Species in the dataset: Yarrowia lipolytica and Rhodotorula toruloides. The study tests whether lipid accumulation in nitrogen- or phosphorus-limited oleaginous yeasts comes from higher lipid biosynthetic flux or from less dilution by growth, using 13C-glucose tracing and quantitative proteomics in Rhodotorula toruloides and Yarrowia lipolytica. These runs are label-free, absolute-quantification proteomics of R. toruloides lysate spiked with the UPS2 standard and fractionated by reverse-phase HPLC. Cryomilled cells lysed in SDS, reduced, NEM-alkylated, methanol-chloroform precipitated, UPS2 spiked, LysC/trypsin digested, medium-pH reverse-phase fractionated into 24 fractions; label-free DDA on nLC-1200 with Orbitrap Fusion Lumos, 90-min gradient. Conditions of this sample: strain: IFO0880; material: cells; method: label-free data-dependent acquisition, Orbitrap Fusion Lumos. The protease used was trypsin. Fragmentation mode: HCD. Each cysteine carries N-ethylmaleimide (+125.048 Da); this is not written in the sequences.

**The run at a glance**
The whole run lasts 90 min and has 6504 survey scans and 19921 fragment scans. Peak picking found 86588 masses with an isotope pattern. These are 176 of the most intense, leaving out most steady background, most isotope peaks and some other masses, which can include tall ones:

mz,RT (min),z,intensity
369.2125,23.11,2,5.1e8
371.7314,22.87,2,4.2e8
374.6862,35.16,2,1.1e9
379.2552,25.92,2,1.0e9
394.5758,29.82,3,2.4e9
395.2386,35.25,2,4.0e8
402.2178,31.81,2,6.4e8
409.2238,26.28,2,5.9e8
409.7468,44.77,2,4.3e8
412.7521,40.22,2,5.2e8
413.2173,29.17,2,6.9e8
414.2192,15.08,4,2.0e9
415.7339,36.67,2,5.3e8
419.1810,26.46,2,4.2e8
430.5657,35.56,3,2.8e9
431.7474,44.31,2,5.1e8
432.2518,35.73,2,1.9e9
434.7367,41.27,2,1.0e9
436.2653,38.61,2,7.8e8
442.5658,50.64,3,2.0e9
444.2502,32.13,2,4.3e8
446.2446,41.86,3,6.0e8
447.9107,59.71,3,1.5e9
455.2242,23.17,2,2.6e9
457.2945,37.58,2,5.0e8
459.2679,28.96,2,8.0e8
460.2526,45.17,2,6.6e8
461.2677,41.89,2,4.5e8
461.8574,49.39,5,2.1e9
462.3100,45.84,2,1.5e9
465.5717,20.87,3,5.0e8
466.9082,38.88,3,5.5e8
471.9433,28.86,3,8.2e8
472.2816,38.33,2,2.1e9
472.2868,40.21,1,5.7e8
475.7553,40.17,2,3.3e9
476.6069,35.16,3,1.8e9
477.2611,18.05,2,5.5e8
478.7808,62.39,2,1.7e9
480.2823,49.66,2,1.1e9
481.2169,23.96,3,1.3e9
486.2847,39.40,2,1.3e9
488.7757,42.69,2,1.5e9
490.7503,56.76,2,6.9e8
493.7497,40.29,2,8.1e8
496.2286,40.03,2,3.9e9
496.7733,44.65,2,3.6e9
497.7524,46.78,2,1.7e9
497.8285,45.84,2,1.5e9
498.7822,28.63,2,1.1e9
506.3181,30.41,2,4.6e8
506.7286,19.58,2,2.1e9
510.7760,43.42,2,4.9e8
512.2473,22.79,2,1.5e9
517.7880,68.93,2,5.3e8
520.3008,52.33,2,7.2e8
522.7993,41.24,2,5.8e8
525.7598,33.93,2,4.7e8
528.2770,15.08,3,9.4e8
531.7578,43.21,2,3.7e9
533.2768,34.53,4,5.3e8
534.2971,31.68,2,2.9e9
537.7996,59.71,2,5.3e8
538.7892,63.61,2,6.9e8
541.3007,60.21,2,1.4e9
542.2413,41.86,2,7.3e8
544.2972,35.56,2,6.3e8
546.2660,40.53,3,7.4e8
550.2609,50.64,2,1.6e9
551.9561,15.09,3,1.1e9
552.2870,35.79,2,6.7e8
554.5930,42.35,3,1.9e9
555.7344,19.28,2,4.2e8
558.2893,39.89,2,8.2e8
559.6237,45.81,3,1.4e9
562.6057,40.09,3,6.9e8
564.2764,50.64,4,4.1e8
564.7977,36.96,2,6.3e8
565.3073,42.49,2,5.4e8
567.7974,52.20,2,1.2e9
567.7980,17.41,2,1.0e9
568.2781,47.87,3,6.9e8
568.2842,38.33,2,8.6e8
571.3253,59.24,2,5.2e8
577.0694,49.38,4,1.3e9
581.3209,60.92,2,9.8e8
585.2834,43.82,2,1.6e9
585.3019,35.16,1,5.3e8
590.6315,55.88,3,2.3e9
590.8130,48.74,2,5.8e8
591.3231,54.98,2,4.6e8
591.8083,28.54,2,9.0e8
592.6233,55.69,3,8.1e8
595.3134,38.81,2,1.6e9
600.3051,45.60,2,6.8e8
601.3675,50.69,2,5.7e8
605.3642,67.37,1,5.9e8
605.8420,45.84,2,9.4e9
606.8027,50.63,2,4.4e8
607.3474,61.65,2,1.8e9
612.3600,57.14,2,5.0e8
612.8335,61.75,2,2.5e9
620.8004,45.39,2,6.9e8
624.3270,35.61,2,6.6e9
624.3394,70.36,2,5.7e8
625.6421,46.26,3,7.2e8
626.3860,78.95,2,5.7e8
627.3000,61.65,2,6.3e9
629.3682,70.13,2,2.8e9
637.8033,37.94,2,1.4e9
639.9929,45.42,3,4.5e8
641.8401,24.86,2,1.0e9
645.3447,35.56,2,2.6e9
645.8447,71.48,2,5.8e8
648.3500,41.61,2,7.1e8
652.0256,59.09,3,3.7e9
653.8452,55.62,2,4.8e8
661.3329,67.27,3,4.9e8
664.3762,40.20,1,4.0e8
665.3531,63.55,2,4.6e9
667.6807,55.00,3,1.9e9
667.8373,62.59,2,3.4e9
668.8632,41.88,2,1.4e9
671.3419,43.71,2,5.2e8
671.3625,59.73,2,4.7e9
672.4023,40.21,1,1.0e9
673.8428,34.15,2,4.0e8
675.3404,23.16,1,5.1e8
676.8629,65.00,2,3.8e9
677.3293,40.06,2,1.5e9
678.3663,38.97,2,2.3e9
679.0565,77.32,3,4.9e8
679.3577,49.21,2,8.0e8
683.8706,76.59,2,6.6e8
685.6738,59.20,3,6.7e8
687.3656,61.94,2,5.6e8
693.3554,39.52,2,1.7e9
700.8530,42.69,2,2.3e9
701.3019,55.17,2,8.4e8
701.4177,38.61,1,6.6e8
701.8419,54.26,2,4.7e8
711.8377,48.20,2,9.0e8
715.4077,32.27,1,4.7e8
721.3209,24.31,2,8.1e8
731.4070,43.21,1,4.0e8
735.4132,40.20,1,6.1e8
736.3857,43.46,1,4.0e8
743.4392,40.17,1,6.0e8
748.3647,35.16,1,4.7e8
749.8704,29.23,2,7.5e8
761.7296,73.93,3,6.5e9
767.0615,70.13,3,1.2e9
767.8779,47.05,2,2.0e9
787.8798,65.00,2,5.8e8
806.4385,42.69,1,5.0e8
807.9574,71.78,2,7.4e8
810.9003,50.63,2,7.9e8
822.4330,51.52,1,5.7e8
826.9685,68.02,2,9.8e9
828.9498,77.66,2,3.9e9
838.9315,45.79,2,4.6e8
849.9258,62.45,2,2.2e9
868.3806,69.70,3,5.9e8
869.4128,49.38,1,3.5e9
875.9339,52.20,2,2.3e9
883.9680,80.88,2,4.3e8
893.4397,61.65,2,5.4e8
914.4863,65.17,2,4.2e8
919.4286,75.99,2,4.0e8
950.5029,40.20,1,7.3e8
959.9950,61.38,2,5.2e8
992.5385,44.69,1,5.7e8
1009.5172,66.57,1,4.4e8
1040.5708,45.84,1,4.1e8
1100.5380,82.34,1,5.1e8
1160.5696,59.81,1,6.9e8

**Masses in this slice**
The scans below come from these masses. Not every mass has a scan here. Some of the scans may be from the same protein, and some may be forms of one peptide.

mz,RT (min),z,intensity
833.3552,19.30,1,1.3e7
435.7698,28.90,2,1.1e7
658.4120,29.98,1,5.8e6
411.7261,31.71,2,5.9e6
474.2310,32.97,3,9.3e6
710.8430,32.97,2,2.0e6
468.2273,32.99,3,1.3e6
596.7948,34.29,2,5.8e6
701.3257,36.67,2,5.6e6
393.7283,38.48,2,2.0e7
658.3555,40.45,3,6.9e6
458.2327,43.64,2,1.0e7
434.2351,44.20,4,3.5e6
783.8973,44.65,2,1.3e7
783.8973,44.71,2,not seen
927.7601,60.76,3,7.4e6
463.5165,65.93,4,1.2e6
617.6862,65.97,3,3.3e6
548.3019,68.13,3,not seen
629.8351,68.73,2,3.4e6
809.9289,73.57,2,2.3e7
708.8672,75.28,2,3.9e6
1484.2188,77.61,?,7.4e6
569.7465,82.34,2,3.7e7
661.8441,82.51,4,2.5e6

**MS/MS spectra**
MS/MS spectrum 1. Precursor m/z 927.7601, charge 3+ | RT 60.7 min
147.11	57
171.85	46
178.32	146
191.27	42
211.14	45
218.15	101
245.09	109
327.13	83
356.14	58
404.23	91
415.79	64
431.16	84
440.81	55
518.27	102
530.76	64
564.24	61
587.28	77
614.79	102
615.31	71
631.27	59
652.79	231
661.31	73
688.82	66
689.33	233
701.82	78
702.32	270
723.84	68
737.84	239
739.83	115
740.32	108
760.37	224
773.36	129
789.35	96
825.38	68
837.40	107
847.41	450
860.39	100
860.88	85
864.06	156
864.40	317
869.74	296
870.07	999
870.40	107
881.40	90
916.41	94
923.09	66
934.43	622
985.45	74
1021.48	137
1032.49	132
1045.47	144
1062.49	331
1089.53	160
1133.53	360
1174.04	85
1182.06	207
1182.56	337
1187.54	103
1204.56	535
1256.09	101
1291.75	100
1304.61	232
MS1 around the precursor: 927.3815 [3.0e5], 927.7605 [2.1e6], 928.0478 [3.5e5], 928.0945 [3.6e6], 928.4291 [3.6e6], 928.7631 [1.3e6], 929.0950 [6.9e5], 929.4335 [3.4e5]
Annotated peaks: {"147.11": "y1", "218.15": "y2", "404.23": "y3", "518.27": "y4", "689.33": "y6", "760.37": "y7", "847.41": "y8", "934.43": "y9", "1062.49": "y10", "1133.53": "y11", "1204.56": "y12", "1032.49": "y19 2+", "1182.06": "y22 2+", "869.74": "y24 3+", "1021.48": "b9", "739.83": "b13 2+", "789.35": "b14 2+", "860.39": "b16 2+", "1045.47": "y10-NH3", "1187.54": "y12-NH3", "245.09": "internal PM[Oxidation]", "327.13": "internal PDN", "431.16": "internal PM[Oxidation]GE", "1182.56": "y22 2+ iso1"}
Best hit: SSPM[Oxidation]GELFRPDNMVAAQSSAGNNWAK
Estimated confidence: firm
From: Tubulin beta chain (RHTO0S_14e04038g, A0A061BKD4)

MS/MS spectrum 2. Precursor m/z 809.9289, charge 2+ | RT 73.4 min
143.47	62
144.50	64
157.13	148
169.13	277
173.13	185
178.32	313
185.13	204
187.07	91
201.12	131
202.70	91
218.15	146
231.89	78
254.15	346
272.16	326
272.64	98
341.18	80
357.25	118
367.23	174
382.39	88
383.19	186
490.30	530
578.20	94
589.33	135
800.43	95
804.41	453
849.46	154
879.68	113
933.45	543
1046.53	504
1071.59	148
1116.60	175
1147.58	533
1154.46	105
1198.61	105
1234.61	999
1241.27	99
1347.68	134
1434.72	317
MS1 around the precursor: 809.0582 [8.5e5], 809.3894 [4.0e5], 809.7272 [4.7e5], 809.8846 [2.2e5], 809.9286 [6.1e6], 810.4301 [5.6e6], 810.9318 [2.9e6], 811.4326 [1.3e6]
Annotated peaks: {"218.15": "y2", "804.41": "y7", "933.45": "y8", "1046.53": "y9", "1147.58": "y10", "1234.61": "y11", "1347.68": "y12", "1434.72": "y13", "185.13": "b2", "272.16": "b3", "201.12": "y2-NH3", "254.15": "b3-H2O", "367.23": "b4-H2O", "157.13": "a2"}
Best hit: IASLSTLESQLEEAK
Estimated confidence: firm
From: BY PROTMAP: gi|342320215|gb|EGU12157.1| Proteophosphoglycan 5 [Rhodotorula glutinis ATCC 204091] (FGENESH: predicted gene_11.172, A0A0K3CMY0)

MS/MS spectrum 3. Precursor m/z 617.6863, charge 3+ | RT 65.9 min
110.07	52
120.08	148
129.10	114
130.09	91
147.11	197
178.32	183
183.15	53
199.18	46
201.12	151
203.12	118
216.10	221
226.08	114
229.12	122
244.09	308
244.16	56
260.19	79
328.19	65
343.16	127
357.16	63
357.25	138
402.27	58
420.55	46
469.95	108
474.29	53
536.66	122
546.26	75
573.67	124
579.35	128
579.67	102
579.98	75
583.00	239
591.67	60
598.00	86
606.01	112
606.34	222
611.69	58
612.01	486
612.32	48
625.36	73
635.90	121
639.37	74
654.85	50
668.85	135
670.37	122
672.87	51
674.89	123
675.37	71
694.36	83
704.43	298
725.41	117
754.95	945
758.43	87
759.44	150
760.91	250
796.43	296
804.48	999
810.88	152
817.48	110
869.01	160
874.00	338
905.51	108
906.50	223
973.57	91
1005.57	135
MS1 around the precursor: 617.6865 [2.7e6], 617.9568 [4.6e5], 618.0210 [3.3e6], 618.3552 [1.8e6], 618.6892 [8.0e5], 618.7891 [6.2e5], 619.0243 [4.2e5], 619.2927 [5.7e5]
Annotated peaks: {"147.11": "y1", "260.19": "y2", "402.27": "y4", "579.35": "y10 2+", "635.90": "y11 2+", "704.43": "y12 2+", "754.95": "y13 2+", "804.48": "y14 2+", "536.66": "y14 3+", "869.01": "y15 2+", "579.67": "y15 3+", "244.09": "b2", "343.16": "b3", "694.36": "b6", "612.32": "b10 2+", "668.85": "b11 2+", "725.41": "b12 2+", "760.91": "b13 2+", "796.43": "b14 2+", "129.10": "y1-H2O", "130.09": "y1-NH3", "226.08": "b2-H2O", "216.10": "a2", "611.69": "p-H2O 3+", "612.01": "p-NH3 3+", "201.12": "internal VT", "229.12": "internal EV", "110.07": "imm(H)", "120.08": "imm(F)"}
Best hit: NEVTHIFREPIIAAIK
Estimated confidence: firm
From: RHTO0S17e02894g1_1 (RHTO0S_17e02894g, A0A061BMU8)

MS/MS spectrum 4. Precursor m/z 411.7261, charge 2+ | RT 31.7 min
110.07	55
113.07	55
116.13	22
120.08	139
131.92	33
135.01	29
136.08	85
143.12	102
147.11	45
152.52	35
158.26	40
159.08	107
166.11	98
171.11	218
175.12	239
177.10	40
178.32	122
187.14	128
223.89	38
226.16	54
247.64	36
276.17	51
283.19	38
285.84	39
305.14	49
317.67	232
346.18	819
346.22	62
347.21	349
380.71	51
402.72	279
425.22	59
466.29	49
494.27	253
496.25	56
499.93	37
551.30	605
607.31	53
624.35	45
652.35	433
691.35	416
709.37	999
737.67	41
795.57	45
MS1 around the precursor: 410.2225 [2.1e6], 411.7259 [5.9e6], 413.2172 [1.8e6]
Annotated peaks: {"175.12": "y1", "276.17": "y2", "347.21": "y3", "494.27": "y4", "247.64": "y4 2+", "551.30": "y5", "652.35": "y6", "709.37": "y7", "171.11": "b2", "317.67": "y6-H2O 2+", "691.35": "y7-H2O", "346.18": "y7-H2O 2+", "143.12": "a2", "402.72": "p-H2O 2+", "159.08": "internal GT", "120.08": "imm(F)"}
Best hit: LGTGFATR
Estimated confidence: firm
From: WHIM1 domain-containing protein (FGENESH: predicted gene_5.581, A0A0K3CF73)

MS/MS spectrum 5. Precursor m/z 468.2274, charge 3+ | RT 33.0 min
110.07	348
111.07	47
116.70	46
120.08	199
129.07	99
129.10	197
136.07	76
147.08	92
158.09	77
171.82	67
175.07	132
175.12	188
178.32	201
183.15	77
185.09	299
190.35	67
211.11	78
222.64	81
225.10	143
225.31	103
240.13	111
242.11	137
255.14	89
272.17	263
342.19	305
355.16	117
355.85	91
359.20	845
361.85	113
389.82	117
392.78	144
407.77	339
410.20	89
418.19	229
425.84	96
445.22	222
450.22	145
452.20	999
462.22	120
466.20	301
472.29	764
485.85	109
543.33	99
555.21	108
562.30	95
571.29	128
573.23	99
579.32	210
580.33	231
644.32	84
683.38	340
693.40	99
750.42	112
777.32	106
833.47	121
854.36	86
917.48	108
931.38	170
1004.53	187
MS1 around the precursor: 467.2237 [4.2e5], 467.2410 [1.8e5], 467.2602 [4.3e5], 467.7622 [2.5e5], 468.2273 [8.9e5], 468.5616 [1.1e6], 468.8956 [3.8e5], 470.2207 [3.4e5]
Annotated peaks: {"175.12": "y1", "272.17": "y2", "359.20": "y3", "472.29": "y4", "543.33": "y5", "683.38": "y7", "342.19": "y7 2+", "917.48": "y9", "1004.53": "y10", "571.29": "y11 2+", "410.20": "y12 3+", "175.07": "b2", "573.23": "b6", "777.32": "b8", "931.38": "b10", "466.20": "b10 2+", "158.09": "y1-NH3", "255.14": "y2-NH3", "555.21": "b6-H2O", "147.08": "a2", "462.22": "p-H2O 3+", "185.09": "internal SP", "225.10": "internal SH", "110.07": "imm(H)", "120.08": "imm(F)"}
Best hit: SSSHSSFGT[Dehydrated]ALSPR
Estimated confidence: good
From: BY PROTMAP: gi|342320215|gb|EGU12157.1| Proteophosphoglycan 5 [Rhodotorula glutinis ATCC 204091] (FGENESH: predicted gene_11.172, A0A0K3CMY0)

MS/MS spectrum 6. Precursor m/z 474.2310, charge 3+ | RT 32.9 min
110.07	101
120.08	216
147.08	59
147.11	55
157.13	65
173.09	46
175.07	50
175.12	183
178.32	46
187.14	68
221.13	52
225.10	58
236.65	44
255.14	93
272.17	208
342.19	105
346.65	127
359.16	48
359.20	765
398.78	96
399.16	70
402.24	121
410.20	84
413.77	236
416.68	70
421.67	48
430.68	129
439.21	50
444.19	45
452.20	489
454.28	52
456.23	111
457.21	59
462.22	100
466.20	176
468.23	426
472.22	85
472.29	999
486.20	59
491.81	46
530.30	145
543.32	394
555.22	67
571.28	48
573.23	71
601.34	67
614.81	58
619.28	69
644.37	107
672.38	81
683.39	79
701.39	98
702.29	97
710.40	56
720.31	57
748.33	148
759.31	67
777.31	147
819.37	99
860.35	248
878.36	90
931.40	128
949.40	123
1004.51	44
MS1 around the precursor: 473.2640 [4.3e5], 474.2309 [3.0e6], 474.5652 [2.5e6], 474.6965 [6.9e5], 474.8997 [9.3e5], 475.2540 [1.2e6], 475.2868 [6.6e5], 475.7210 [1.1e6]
Against scan 5, this peptide measures about 18.01 Da heavier. Recurring here: scan 5's b2, b6, b8, y1, y2, y3, y4 and y5. Moved by the same mass: that scan's b10 to 949.40, y7 to 701.39.
Annotated peaks: {"175.12": "y1", "272.17": "y2", "359.20": "y3", "472.29": "y4", "236.65": "y4 2+", "543.32": "y5", "644.37": "y6", "701.39": "y7", "175.07": "b2", "399.16": "b4", "486.20": "b5", "573.23": "b6", "777.31": "b8", "878.36": "b9", "949.40": "b10", "255.14": "y2-NH3", "454.28": "y4-H2O", "683.39": "y7-H2O", "342.19": "y7-H2O 2+", "1004.51": "y10-H2O", "614.81": "y12-H2O 2+", "555.22": "b6-H2O", "702.29": "b7-H2O", "759.31": "b8-H2O", "860.35": "b9-H2O", "430.68": "b9-H2O 2+", "931.40": "b10-H2O", "466.20": "b10-H2O 2+", "147.08": "a2", "468.23": "p-H2O 3+", "173.09": "internal TA", "225.10": "internal SH", "110.07": "imm(H)", "120.08": "imm(F)"}
Best hit: SSSHSSFGTALSPR
Estimated confidence: firm
From: BY PROTMAP: gi|342320215|gb|EGU12157.1| Proteophosphoglycan 5 [Rhodotorula glutinis ATCC 204091] (FGENESH: predicted gene_11.172, A0A0K3CMY0)

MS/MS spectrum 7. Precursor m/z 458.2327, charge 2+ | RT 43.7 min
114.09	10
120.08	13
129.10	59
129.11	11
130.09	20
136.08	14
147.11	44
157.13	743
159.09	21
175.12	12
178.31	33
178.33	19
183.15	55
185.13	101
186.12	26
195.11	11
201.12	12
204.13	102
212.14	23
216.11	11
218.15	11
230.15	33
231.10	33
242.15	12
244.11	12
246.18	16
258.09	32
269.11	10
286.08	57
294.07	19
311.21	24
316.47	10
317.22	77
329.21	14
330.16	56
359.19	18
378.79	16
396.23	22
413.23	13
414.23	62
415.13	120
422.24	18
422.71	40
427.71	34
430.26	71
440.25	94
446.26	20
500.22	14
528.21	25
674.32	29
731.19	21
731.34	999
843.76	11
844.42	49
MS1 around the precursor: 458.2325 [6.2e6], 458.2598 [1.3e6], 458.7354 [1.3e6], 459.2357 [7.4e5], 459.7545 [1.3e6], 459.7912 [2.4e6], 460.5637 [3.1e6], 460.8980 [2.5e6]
Annotated peaks: {"147.11": "y1", "204.13": "y2", "317.22": "y3", "446.26": "y4", "674.32": "y5", "731.34": "y6", "844.42": "y7", "422.71": "y7 2+", "185.13": "b2", "242.15": "b3", "129.10": "y1-H2O", "130.09": "y1-NH3", "186.12": "y2-H2O", "157.13": "a2", "258.09": "internal GC-CO", "286.08": "internal GC", "415.13": "internal GCE", "528.21": "internal IGCE"}
Best hit: AIGCEIGK
Estimated confidence: firm
From: non-specific serine/threonine protein kinase (AAT19DRAFT_12662, A0A2T0AGX7)

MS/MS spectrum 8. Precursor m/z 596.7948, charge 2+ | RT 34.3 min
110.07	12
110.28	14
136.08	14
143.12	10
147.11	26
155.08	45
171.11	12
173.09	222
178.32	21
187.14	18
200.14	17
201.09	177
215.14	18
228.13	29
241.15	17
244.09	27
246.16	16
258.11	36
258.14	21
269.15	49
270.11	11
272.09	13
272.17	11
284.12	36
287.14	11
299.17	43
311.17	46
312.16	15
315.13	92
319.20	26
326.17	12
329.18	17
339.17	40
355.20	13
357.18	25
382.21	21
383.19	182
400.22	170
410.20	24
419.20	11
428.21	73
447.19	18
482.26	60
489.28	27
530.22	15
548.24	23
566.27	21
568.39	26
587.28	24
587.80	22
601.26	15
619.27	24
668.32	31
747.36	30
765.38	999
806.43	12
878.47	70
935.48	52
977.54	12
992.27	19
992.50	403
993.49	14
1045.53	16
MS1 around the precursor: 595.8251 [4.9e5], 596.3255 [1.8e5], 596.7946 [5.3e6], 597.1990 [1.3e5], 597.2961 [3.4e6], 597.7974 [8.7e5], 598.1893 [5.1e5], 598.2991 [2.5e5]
Annotated peaks: {"147.11": "y1", "319.20": "y3", "482.26": "y4", "668.32": "y6", "765.38": "y7", "383.19": "y7 2+", "878.47": "y8", "935.48": "y9", "992.50": "y10", "201.09": "b2", "258.11": "b3", "315.13": "b4", "428.21": "b5", "200.14": "y2-H2O", "747.36": "y7-H2O", "410.20": "b5-H2O", "173.09": "a2", "287.14": "a4", "400.22": "a5", "143.12": "internal GL-CO", "171.11": "internal GL", "228.13": "internal GGL", "244.09": "internal EGG", "284.12": "internal PAD", "357.18": "internal EGGL", "447.19": "internal PADY", "548.24": "internal PADYT", "619.27": "internal PADYTA", "136.08": "imm(Y)"}
Best hit: AEGGLPADYTAK
Estimated confidence: firm
From: BY PROTMAP: gi|472582181|gb|EMS19877.1| elongation factor 1-gamma [Rhodosporidium toruloides NP11] gi|647399716|emb|CDR44662.1| RHTO0S09e07470g1_1 [Rhodosporidium toruloides] (FGENESH: predicted gene_11.39, A0A0K3CLU9)

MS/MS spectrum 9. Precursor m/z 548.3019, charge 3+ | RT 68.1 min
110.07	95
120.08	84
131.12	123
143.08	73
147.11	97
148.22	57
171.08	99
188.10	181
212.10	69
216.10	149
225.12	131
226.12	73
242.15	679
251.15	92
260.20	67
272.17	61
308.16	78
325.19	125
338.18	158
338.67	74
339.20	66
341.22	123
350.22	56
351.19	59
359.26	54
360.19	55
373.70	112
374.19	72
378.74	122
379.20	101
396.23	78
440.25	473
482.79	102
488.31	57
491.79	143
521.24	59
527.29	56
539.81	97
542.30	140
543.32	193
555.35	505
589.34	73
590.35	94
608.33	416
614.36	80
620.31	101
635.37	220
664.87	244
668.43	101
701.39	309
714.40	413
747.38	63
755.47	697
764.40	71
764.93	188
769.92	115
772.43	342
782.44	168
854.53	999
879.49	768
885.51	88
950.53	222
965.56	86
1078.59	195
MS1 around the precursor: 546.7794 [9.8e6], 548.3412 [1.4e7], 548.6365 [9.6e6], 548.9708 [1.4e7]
Annotated peaks: {"147.11": "y1", "260.20": "y2", "359.26": "y3", "488.31": "y4", "635.37": "y5", "782.44": "y6", "879.49": "y7", "440.25": "y7 2+", "950.53": "y8", "1078.59": "y9", "608.33": "y10 2+", "664.87": "y11 2+", "714.40": "y12 2+", "764.93": "y13 2+", "216.10": "b2", "764.40": "b7", "338.18": "b6-H2O 2+", "338.67": "b6-NH3 2+", "747.38": "b7-NH3", "373.70": "b7-H2O 2+", "374.19": "b7-NH3 2+", "188.10": "a2", "542.30": "p-H2O 3+", "251.15": "internal IH", "350.22": "internal VIH", "521.24": "internal PFFE", "620.31": "internal PFFEV", "110.07": "imm(H)", "120.08": "imm(F)"}
Best hit: NTVIHQAPFFEVIK
Estimated confidence: firm
From: BY PROTMAP: gi|472582181|gb|EMS19877.1| elongation factor 1-gamma [Rhodosporidium toruloides NP11] gi|647399716|emb|CDR44662.1| RHTO0S09e07470g1_1 [Rhodosporidium toruloides] (FGENESH: predicted gene_11.39, A0A0K3CLU9)

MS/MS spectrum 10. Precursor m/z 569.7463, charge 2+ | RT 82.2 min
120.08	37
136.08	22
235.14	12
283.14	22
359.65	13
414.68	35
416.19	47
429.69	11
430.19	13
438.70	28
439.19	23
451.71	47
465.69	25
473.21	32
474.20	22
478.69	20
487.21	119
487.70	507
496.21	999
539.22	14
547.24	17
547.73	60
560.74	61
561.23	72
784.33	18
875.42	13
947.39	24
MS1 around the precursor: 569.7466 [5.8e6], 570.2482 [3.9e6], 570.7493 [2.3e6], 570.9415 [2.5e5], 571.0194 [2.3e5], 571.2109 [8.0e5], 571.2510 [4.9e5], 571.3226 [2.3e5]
Annotated peaks: no assignments
Best hit: unidentified

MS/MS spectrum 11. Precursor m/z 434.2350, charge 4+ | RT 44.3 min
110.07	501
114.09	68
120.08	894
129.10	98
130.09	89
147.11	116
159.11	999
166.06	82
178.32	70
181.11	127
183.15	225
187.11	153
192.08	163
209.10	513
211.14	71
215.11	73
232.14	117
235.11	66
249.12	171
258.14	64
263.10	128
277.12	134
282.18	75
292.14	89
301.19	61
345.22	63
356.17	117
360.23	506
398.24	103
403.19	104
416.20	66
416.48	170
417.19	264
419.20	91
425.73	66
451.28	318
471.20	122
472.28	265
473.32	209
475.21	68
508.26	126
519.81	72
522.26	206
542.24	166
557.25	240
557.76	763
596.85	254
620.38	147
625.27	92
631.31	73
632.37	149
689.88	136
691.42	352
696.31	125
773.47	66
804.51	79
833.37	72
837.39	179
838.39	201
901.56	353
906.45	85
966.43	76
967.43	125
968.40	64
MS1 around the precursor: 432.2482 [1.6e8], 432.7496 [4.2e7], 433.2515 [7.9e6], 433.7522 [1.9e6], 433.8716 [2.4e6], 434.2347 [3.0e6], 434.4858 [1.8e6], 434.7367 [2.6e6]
Annotated peaks: {"147.11": "y1", "360.23": "y3", "473.32": "y4", "620.38": "y5", "691.42": "y6", "804.51": "y7", "901.56": "y8", "451.28": "y8 2+", "301.19": "y8 3+", "519.81": "y9 2+", "596.85": "y11 2+", "398.24": "y11 3+", "632.37": "y12 2+", "689.88": "y13 2+", "416.48": "y15 4+", "209.10": "b2", "356.17": "b3", "471.20": "b4", "542.24": "b5", "696.31": "b7", "833.37": "b8", "417.19": "b8 2+", "522.26": "b10 2+", "631.31": "b12 2+", "129.10": "y1-H2O", "130.09": "y1-NH3", "181.11": "a2", "183.15": "internal PI-CO", "211.14": "internal PI", "235.11": "internal FD-CO", "263.10": "internal FD", "282.18": "internal PIA", "292.14": "internal PGH", "110.07": "imm(H)", "120.08": "imm(F)"}
Best hit: AHFDAPGHPIAFIGRK
Estimated confidence: firm
From: RHTO0S10e05204g1_1 (RHTO0S_10e05204g, A0A061B5A7)

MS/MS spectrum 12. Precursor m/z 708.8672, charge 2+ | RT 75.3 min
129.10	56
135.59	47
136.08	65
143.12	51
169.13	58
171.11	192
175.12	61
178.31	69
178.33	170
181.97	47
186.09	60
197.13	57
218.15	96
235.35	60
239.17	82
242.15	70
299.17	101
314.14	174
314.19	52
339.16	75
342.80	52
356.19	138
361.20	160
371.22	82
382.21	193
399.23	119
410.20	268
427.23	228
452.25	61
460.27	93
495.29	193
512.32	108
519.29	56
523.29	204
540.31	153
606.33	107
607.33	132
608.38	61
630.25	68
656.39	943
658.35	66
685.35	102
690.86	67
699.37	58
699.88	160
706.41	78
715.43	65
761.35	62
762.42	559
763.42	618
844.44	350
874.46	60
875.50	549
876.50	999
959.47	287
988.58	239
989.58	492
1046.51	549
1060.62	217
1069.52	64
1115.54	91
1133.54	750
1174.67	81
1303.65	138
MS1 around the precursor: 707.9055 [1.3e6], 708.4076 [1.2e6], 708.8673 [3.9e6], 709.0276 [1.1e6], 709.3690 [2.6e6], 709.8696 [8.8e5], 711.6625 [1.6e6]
Annotated peaks: {"175.12": "y1", "361.20": "y2", "460.27": "y3", "656.39": "y5", "844.44": "y7", "959.47": "y8", "1046.51": "y9", "1133.54": "y10", "1303.65": "y12", "171.11": "b2", "371.22": "b4", "761.35": "b8", "1115.54": "y10-H2O", "143.12": "a2"}
Best hit: LGLSSDGMPVVWR
Estimated confidence: firm
From: Alpha-1,2-mannosyltransferase (FGENESH: predicted gene_13.21, A0A0K3CPF5)
Likely co-fragmented peptide: LGANAILGVSMAVAK, charge 2, m/z 707.91; its peaks: y2 218.15, b3 242.15, b4 356.19, b5 427.23, y5 519.29, b6 540.31, y6 606.33, y8 762.42, y9 875.50, y10 988.58

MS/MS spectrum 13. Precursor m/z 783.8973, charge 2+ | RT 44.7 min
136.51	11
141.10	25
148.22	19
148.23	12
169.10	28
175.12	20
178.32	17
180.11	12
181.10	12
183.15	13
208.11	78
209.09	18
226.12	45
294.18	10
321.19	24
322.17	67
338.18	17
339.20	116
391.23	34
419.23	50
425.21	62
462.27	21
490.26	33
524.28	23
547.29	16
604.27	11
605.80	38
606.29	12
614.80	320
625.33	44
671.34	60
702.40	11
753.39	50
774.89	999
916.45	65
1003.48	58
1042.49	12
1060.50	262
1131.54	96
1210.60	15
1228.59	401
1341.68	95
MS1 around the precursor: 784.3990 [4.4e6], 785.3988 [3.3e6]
Annotated peaks: {"175.12": "y1", "338.18": "y2", "425.21": "y3", "524.28": "y4", "625.33": "y5", "753.39": "y6", "916.45": "y7", "1003.48": "y8", "1060.50": "y9", "1131.54": "y10", "1228.59": "y11", "614.80": "y11 2+", "1341.68": "y12", "671.34": "y12 2+", "226.12": "b2", "339.20": "b3", "1042.49": "y9-H2O", "605.80": "y11-H2O 2+", "606.29": "y11-NH3 2+", "208.11": "b2-H2O", "209.09": "b2-NH3", "321.19": "b3-H2O", "322.17": "b3-NH3", "419.23": "b4-NH3", "490.26": "b5-NH3", "547.29": "b6-NH3", "774.89": "p-H2O 2+", "141.10": "internal PA-CO", "169.10": "internal PA", "604.27": "internal PAGSYQ"}
Best hit: QPLPAGSYQTVSYR
Estimated confidence: firm
From: RHTO0S17e02894g1_1 (RHTO0S_17e02894g, A0A061BMU8)

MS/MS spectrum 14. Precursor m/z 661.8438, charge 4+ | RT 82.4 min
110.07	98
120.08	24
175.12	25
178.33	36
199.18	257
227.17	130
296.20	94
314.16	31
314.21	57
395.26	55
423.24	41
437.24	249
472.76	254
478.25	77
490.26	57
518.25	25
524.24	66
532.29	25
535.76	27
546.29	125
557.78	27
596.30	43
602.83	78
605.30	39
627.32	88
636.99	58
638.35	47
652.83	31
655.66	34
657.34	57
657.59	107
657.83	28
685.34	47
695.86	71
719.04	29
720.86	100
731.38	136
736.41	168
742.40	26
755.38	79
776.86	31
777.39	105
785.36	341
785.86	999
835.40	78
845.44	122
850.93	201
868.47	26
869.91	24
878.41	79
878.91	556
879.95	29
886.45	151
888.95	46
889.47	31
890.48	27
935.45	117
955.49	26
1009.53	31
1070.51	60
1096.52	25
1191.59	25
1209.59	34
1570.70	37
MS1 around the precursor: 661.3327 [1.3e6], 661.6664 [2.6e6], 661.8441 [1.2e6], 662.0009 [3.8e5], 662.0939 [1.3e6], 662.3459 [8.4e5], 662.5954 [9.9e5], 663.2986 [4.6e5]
Annotated peaks: {"175.12": "y1", "490.26": "y4", "627.32": "y5", "314.16": "y5 2+", "755.38": "y6", "955.49": "y8", "478.25": "y8 2+", "1070.51": "y9", "535.76": "y9 2+", "685.34": "y12 2+", "720.86": "y13 2+", "777.39": "y14 2+", "850.93": "y15 2+", "886.45": "y16 2+", "636.99": "y17 3+", "736.41": "b7", "437.24": "b8 2+", "472.76": "b9 2+", "546.29": "b10 2+", "602.83": "b11 2+", "638.35": "b12 2+", "695.86": "b13 2+", "731.38": "b14 2+", "845.44": "b16 2+", "888.95": "b17 2+", "1009.53": "b19 2+", "719.04": "b20 3+", "879.95": "b17-H2O 2+", "657.34": "p-H2O 4+", "657.59": "p-NH3 4+", "110.07": "imm(H)", "120.08": "imm(F)"}
Best hit: [Acetyl]-AARPVAQHAFLADALDSLQHSVER
Estimated confidence: firm
From: RHTO0S10e05204g1_1 (RHTO0S_10e05204g, A0A061B5A7)

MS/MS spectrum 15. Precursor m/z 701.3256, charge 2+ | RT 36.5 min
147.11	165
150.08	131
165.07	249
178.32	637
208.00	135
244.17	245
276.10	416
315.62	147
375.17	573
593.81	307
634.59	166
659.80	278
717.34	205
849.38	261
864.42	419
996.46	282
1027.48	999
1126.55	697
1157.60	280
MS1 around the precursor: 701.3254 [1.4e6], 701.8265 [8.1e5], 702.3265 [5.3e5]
Annotated peaks: {"147.11": "y1", "717.34": "y7", "864.42": "y8", "1027.48": "y9", "1126.55": "y10", "276.10": "b2", "375.17": "b3"}
Best hit: M[Oxidation]QVYFNEAAANK
Estimated confidence: good
From: Tubulin beta chain (RHTO0S_14e04038g, A0A061BKD4)

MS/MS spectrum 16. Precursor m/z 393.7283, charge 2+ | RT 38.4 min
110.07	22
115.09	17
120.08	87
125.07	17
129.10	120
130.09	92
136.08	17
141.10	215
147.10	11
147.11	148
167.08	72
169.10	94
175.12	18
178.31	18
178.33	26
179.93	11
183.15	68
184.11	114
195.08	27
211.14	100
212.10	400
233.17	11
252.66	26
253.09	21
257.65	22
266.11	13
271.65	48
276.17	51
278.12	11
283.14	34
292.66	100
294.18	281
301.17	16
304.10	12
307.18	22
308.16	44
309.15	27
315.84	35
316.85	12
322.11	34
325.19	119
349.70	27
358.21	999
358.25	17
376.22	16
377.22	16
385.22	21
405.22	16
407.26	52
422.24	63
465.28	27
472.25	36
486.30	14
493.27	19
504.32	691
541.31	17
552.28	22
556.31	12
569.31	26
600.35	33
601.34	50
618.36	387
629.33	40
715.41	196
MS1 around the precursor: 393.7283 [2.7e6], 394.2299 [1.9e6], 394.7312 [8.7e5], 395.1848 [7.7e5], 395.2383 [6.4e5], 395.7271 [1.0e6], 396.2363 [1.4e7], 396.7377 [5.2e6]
Annotated peaks: {"147.11": "y1", "294.18": "y2", "407.26": "y3", "504.32": "y4", "252.66": "y4 2+", "618.36": "y5", "715.41": "y6", "358.21": "y6 2+", "169.10": "b2", "283.14": "b3", "493.27": "b5", "129.10": "y1-H2O", "130.09": "y1-NH3", "276.17": "y2-H2O", "486.30": "y4-H2O", "601.34": "y5-NH3", "301.17": "y5-NH3 2+", "349.70": "y6-NH3 2+", "266.11": "b3-NH3", "141.10": "a2", "465.28": "a5", "385.22": "p-NH3 2+", "183.15": "internal PI-CO", "184.11": "internal PN-CO", "211.14": "internal PI", "212.10": "internal PN", "309.15": "internal PNP", "325.19": "internal NPI", "422.24": "internal PNPI", "472.25": "internal NPIF", "569.31": "internal PNPIF", "120.08": "imm(F)"}
Best hit: APNPIFK
Estimated confidence: firm
From: Transcription initiation factor tfiid 55 kDa subunit (AAT19DRAFT_15330, A0A2T0A6X5)

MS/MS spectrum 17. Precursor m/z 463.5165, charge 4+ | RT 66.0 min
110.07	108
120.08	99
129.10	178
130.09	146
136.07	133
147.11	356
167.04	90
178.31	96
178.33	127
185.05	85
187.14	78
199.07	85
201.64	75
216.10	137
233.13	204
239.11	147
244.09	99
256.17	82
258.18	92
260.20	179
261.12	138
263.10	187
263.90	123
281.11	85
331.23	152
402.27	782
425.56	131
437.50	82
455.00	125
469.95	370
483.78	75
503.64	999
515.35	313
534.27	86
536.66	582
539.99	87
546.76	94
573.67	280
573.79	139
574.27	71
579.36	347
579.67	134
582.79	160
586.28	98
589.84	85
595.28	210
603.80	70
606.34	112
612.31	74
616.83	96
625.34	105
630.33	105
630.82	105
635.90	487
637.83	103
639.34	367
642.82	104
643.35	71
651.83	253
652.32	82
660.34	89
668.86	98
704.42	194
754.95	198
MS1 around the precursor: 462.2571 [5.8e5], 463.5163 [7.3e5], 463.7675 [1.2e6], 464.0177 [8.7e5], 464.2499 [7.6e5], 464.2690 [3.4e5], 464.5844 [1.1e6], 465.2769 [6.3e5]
Same neutral mass as scan 3, at another charge and at about the same time. Recurring here: scan 3's y2, y4, y10 2+, y11 2+, y12 2+, y13 2+, y14 3+ and y15 3+.
Annotated peaks: {"147.11": "y1", "260.20": "y2", "331.23": "y3", "402.27": "y4", "201.64": "y4 2+", "515.35": "y5", "258.18": "y5 2+", "579.36": "y10 2+", "635.90": "y11 2+", "704.42": "y12 2+", "469.95": "y12 3+", "754.95": "y13 2+", "503.64": "y13 3+", "536.66": "y14 3+", "579.67": "y15 3+", "244.09": "b2", "612.31": "b10 2+", "668.86": "b11 2+", "129.10": "y1-H2O", "130.09": "y1-NH3", "603.80": "b10-NH3 2+", "660.34": "b11-NH3 2+", "216.10": "a2", "239.11": "internal TH", "256.17": "internal IAA", "110.07": "imm(H)", "120.08": "imm(F)"}
Best hit: NEVTHIFREPIIAAIK
Estimated confidence: firm
From: RHTO0S17e02894g1_1 (RHTO0S_17e02894g, A0A061BMU8)

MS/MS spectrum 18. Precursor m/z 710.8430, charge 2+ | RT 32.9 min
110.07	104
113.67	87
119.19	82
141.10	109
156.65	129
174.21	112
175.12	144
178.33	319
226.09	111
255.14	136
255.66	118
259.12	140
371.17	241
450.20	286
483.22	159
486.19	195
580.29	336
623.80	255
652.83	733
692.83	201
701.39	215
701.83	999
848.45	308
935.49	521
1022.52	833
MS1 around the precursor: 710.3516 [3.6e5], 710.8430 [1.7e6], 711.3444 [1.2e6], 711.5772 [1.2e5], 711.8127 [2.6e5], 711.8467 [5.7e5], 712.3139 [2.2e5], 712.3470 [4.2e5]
Same neutral mass as scan 6, at another charge and at about the same time. Shared peaks include that scan's b5, y1 and y7.
Annotated peaks: {"175.12": "y1", "701.39": "y7", "848.45": "y8", "935.49": "y9", "1022.52": "y10", "580.29": "y11 2+", "623.80": "y12 2+", "486.19": "b5", "255.14": "y2-NH3", "701.83": "p-H2O 2+", "110.07": "imm(H)"}
Best hit: SSSHSSFGTALSPR
Estimated confidence: firm
From: BY PROTMAP: gi|342320215|gb|EGU12157.1| Proteophosphoglycan 5 [Rhodotorula glutinis ATCC 204091] (FGENESH: predicted gene_11.172, A0A0K3CMY0)

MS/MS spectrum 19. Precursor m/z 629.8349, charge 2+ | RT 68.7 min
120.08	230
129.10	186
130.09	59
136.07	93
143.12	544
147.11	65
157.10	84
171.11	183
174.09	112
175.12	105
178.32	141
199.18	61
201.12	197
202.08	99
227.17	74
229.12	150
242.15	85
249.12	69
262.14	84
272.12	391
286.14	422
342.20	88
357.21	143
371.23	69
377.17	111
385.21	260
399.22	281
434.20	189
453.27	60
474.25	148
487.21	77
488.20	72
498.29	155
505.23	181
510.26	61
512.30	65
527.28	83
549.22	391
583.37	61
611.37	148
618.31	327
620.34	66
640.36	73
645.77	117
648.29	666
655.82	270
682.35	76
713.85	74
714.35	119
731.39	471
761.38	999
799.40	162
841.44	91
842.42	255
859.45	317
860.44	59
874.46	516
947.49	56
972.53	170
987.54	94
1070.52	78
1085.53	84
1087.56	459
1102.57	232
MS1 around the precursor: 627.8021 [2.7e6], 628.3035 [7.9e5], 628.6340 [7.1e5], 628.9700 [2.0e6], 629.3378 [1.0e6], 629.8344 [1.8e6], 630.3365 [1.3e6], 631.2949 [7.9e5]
Annotated peaks: {"175.12": "y1", "434.20": "y4", "549.22": "y5", "648.29": "y6", "761.38": "y7", "874.46": "y8", "987.54": "y9", "1102.57": "y10", "157.10": "b2", "272.12": "b3", "385.21": "b4", "498.29": "b5", "611.37": "b6", "1085.53": "y10-NH3", "129.10": "a2", "357.21": "a4", "342.20": "internal DLL"}
Best hit: GVDLLLVDSGDR
Estimated confidence: firm
From: BY PROTMAP: gi|472583989|gb|EMS21605.1| 5'-Nucleotidase/apyrase family protein [Rhodosporidium toruloides NP11] gi|647400370|emb|CDR45765.1| RHTO0S11e04478g1_1 [Rhodosporidium toruloides] (FGENESH: predicted gene_3.172, A0A0K3CBF2)

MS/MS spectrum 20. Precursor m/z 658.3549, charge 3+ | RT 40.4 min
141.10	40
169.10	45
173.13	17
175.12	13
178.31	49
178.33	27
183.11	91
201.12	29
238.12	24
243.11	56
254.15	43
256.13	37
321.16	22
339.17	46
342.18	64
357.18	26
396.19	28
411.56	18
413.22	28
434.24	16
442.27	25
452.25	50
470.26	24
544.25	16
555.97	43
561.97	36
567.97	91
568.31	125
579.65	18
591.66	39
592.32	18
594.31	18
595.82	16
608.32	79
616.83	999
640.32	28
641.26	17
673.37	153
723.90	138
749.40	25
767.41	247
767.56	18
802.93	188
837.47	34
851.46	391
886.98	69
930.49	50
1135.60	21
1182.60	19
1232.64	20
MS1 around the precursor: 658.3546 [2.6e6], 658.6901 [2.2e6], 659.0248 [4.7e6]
Annotated peaks: {"175.12": "y1", "837.47": "y8", "1135.60": "y11", "568.31": "y11 2+", "1232.64": "y12", "616.83": "y12 2+", "673.37": "y13 2+", "723.90": "y14 2+", "767.41": "y15 2+", "802.93": "y16 2+", "567.97": "y17 3+", "886.98": "y18 2+", "591.66": "y18 3+", "930.49": "y19 2+", "201.12": "b2", "851.46": "b18 2+", "608.32": "y12-NH3 2+", "183.11": "b2-H2O", "254.15": "b3-H2O", "173.13": "a2", "141.10": "internal AP-CO", "169.10": "internal AP", "238.12": "internal SAP-H2O", "256.13": "internal SAP", "339.17": "internal PGSP", "357.18": "internal PAST", "396.19": "internal PPSN", "470.26": "internal PASTL"}
Best hit: LSAPASTLPPSNPGSPARPR
Estimated confidence: firm
From: BY PROTMAP: gi|342320215|gb|EGU12157.1| Proteophosphoglycan 5 [Rhodotorula glutinis ATCC 204091] (FGENESH: predicted gene_11.172, A0A0K3CMY0)

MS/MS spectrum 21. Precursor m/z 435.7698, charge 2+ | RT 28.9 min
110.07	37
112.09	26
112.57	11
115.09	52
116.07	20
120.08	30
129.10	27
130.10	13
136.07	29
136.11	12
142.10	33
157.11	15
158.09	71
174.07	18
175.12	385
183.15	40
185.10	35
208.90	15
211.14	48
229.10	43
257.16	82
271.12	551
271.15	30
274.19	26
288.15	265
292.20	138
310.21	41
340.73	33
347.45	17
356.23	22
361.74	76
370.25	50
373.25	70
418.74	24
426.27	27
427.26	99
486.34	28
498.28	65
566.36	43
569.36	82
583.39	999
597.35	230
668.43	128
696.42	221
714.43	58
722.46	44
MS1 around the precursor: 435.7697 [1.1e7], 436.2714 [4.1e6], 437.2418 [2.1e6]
Annotated peaks: {"175.12": "y1", "274.19": "y2", "373.25": "y3", "486.34": "y4", "583.39": "y5", "292.20": "y5 2+", "370.25": "y6 2+", "288.15": "b2", "498.28": "b4", "597.35": "b5", "696.42": "b6", "157.11": "y1-H2O", "158.09": "y1-NH3", "257.16": "y2-NH3", "356.23": "y3-NH3", "566.36": "y5-NH3", "722.46": "y6-NH3", "361.74": "y6-NH3 2+", "271.12": "b2-NH3", "569.36": "a5", "668.43": "a6", "427.26": "p-NH3 2+", "183.15": "internal PI-CO", "211.14": "internal PI", "310.21": "internal PIV", "112.09": "imm(R-NH3)"}
Best hit: MRPIVVR
Estimated confidence: good
From: GATA-type domain-containing protein (AAT19DRAFT_8996, A0A2T0AIU3)

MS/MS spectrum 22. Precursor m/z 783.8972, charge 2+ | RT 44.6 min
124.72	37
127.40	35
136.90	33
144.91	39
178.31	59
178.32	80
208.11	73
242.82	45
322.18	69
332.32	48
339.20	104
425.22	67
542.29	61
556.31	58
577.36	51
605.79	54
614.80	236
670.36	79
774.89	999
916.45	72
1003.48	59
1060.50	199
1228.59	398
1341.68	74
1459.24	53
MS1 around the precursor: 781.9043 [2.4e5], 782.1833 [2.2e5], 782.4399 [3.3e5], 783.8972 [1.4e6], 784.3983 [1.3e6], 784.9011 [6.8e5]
Same precursor as scan 13 and at about the same time. Shared peaks include that scan's b3, y3, y7, y8, y9, y11, y11 2+ and y12.
Annotated peaks: {"425.22": "y3", "916.45": "y7", "1003.48": "y8", "1060.50": "y9", "1228.59": "y11", "614.80": "y11 2+", "1341.68": "y12", "339.20": "b3", "605.79": "y11-H2O 2+", "208.11": "b2-H2O", "322.18": "b3-NH3", "774.89": "p-H2O 2+"}
Best hit: QPLPAGSYQTVSYR
Estimated confidence: good
From: RHTO0S17e02894g1_1 (RHTO0S_17e02894g, A0A061BMU8)

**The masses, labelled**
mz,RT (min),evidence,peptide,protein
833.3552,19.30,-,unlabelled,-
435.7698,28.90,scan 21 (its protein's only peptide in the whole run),MRPIVVR,GATA-type domain-containing protein (A0A2T0AIU3) (rests on one peptide)
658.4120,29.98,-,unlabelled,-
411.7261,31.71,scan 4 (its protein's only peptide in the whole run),LGTGFATR,WHIM1 domain-containing protein (A0A0K3CF73) (rests on one peptide)
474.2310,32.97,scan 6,SSSHSSFGTALSPR,BY PROTMAP: gi|342320215|gb|EGU12157.1| Proteophosphoglycan 5 [Rhodotorula glutinis ATCC 204091] (A0A0K3CMY0)
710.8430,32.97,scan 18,SSSHSSFGTALSPR,BY PROTMAP: gi|342320215|gb|EGU12157.1| Proteophosphoglycan 5 [Rhodotorula glutinis ATCC 204091] (A0A0K3CMY0)
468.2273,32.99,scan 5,SSSHSSFGT[Dehydrated]ALSPR,BY PROTMAP: gi|342320215|gb|EGU12157.1| Proteophosphoglycan 5 [Rhodotorula glutinis ATCC 204091] (A0A0K3CMY0)
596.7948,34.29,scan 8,AEGGLPADYTAK,BY PROTMAP: gi|472582181|gb|EMS19877.1| elongation factor 1-gamma [Rhodosporidium toruloides NP11] gi|647399716|emb|CDR44662.1| RHTO0S09e07470g1_1 [Rhodosporidium toruloides] (A0A0K3CLU9)
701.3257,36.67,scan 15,M[Oxidation]QVYFNEAAANK,Tubulin beta chain (A0A061BKD4)
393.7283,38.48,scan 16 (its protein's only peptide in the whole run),APNPIFK,Transcription initiation factor tfiid 55 kDa subunit (A0A2T0A6X5) (rests on one peptide)
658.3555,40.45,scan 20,LSAPASTLPPSNPGSPARPR,BY PROTMAP: gi|342320215|gb|EGU12157.1| Proteophosphoglycan 5 [Rhodotorula glutinis ATCC 204091] (A0A0K3CMY0)
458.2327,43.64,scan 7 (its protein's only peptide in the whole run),AIGCEIGK,non-specific serine/threonine protein kinase (A0A2T0AGX7) (rests on one peptide)
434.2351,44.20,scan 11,AHFDAPGHPIAFIGRK,RHTO0S10e05204g1_1 (A0A061B5A7)
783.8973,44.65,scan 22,QPLPAGSYQTVSYR,RHTO0S17e02894g1_1 (A0A061BMU8)
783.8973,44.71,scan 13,QPLPAGSYQTVSYR,RHTO0S17e02894g1_1 (A0A061BMU8)
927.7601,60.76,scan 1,SSPM[Oxidation]GELFRPDNMVAAQSSAGNNWAK,Tubulin beta chain (A0A061BKD4)
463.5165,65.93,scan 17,NEVTHIFREPIIAAIK,RHTO0S17e02894g1_1 (A0A061BMU8)
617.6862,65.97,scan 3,NEVTHIFREPIIAAIK,RHTO0S17e02894g1_1 (A0A061BMU8)
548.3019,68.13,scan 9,NTVIHQAPFFEVIK,BY PROTMAP: gi|472582181|gb|EMS19877.1| elongation factor 1-gamma [Rhodosporidium toruloides NP11] gi|647399716|emb|CDR44662.1| RHTO0S09e07470g1_1 [Rhodosporidium toruloides] (A0A0K3CLU9)
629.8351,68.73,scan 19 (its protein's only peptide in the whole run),GVDLLLVDSGDR,BY PROTMAP: gi|472583989|gb|EMS21605.1| 5'-Nucleotidase/apyrase family protein [Rhodosporidium toruloides NP11] gi|647400370|emb|CDR45765.1| RHTO0S11e04478g1_1 [Rhodosporidium toruloides] (A0A0K3CBF2) (rests on one peptide)
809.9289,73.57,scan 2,IASLSTLESQLEEAK,BY PROTMAP: gi|342320215|gb|EGU12157.1| Proteophosphoglycan 5 [Rhodotorula glutinis ATCC 204091] (A0A0K3CMY0)
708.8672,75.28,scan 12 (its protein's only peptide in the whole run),LGLSSDGMPVVWR,"Alpha-1,2-mannosyltransferase (A0A0K3CPF5) (rests on one peptide)"
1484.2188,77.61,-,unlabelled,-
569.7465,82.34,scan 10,unlabelled,-
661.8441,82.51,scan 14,[Acetyl]-AARPVAQHAFLADALDSLQHSVER,RHTO0S10e05204g1_1 (A0A061B5A7)

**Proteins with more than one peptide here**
- Scans 1 and 15: 2 peptides of Tubulin beta chain (RHTO0S_14e04038g, A0A061BKD4). These scans cover residues 47-58 and 78-103 of its 455 residues.
- Scans 2, 5, 6, 18 and 20: 3 peptides of BY PROTMAP: gi|342320215|gb|EGU12157.1| Proteophosphoglycan 5 [Rhodotorula glutinis ATCC 204091] (FGENESH: predicted gene_11.172, A0A0K3CMY0). These scans cover residues 152-165, 253-272 and 735-749 of its 1021 residues.
- Scans 3, 13, 17 and 22: 2 peptides of RHTO0S17e02894g1_1 (RHTO0S_17e02894g, A0A061BMU8). These scans cover residues 16-31 and 1526-1539 of its 1861 residues.
- Scans 8 and 9: 2 peptides of BY PROTMAP: gi|472582181|gb|EMS19877.1| elongation factor 1-gamma [Rhodosporidium toruloides NP11] gi|647399716|emb|CDR44662.1| RHTO0S09e07470g1_1 [Rhodosporidium toruloides] (FGENESH: predicted gene_11.39, A0A0K3CLU9). These scans cover residues 38-49 and 192-205 of its 410 residues.
- Scans 11 and 14: 2 peptides of RHTO0S10e05204g1_1 (RHTO0S_10e05204g, A0A061B5A7). These scans cover residues 2-25 and 462-477 of its 648 residues.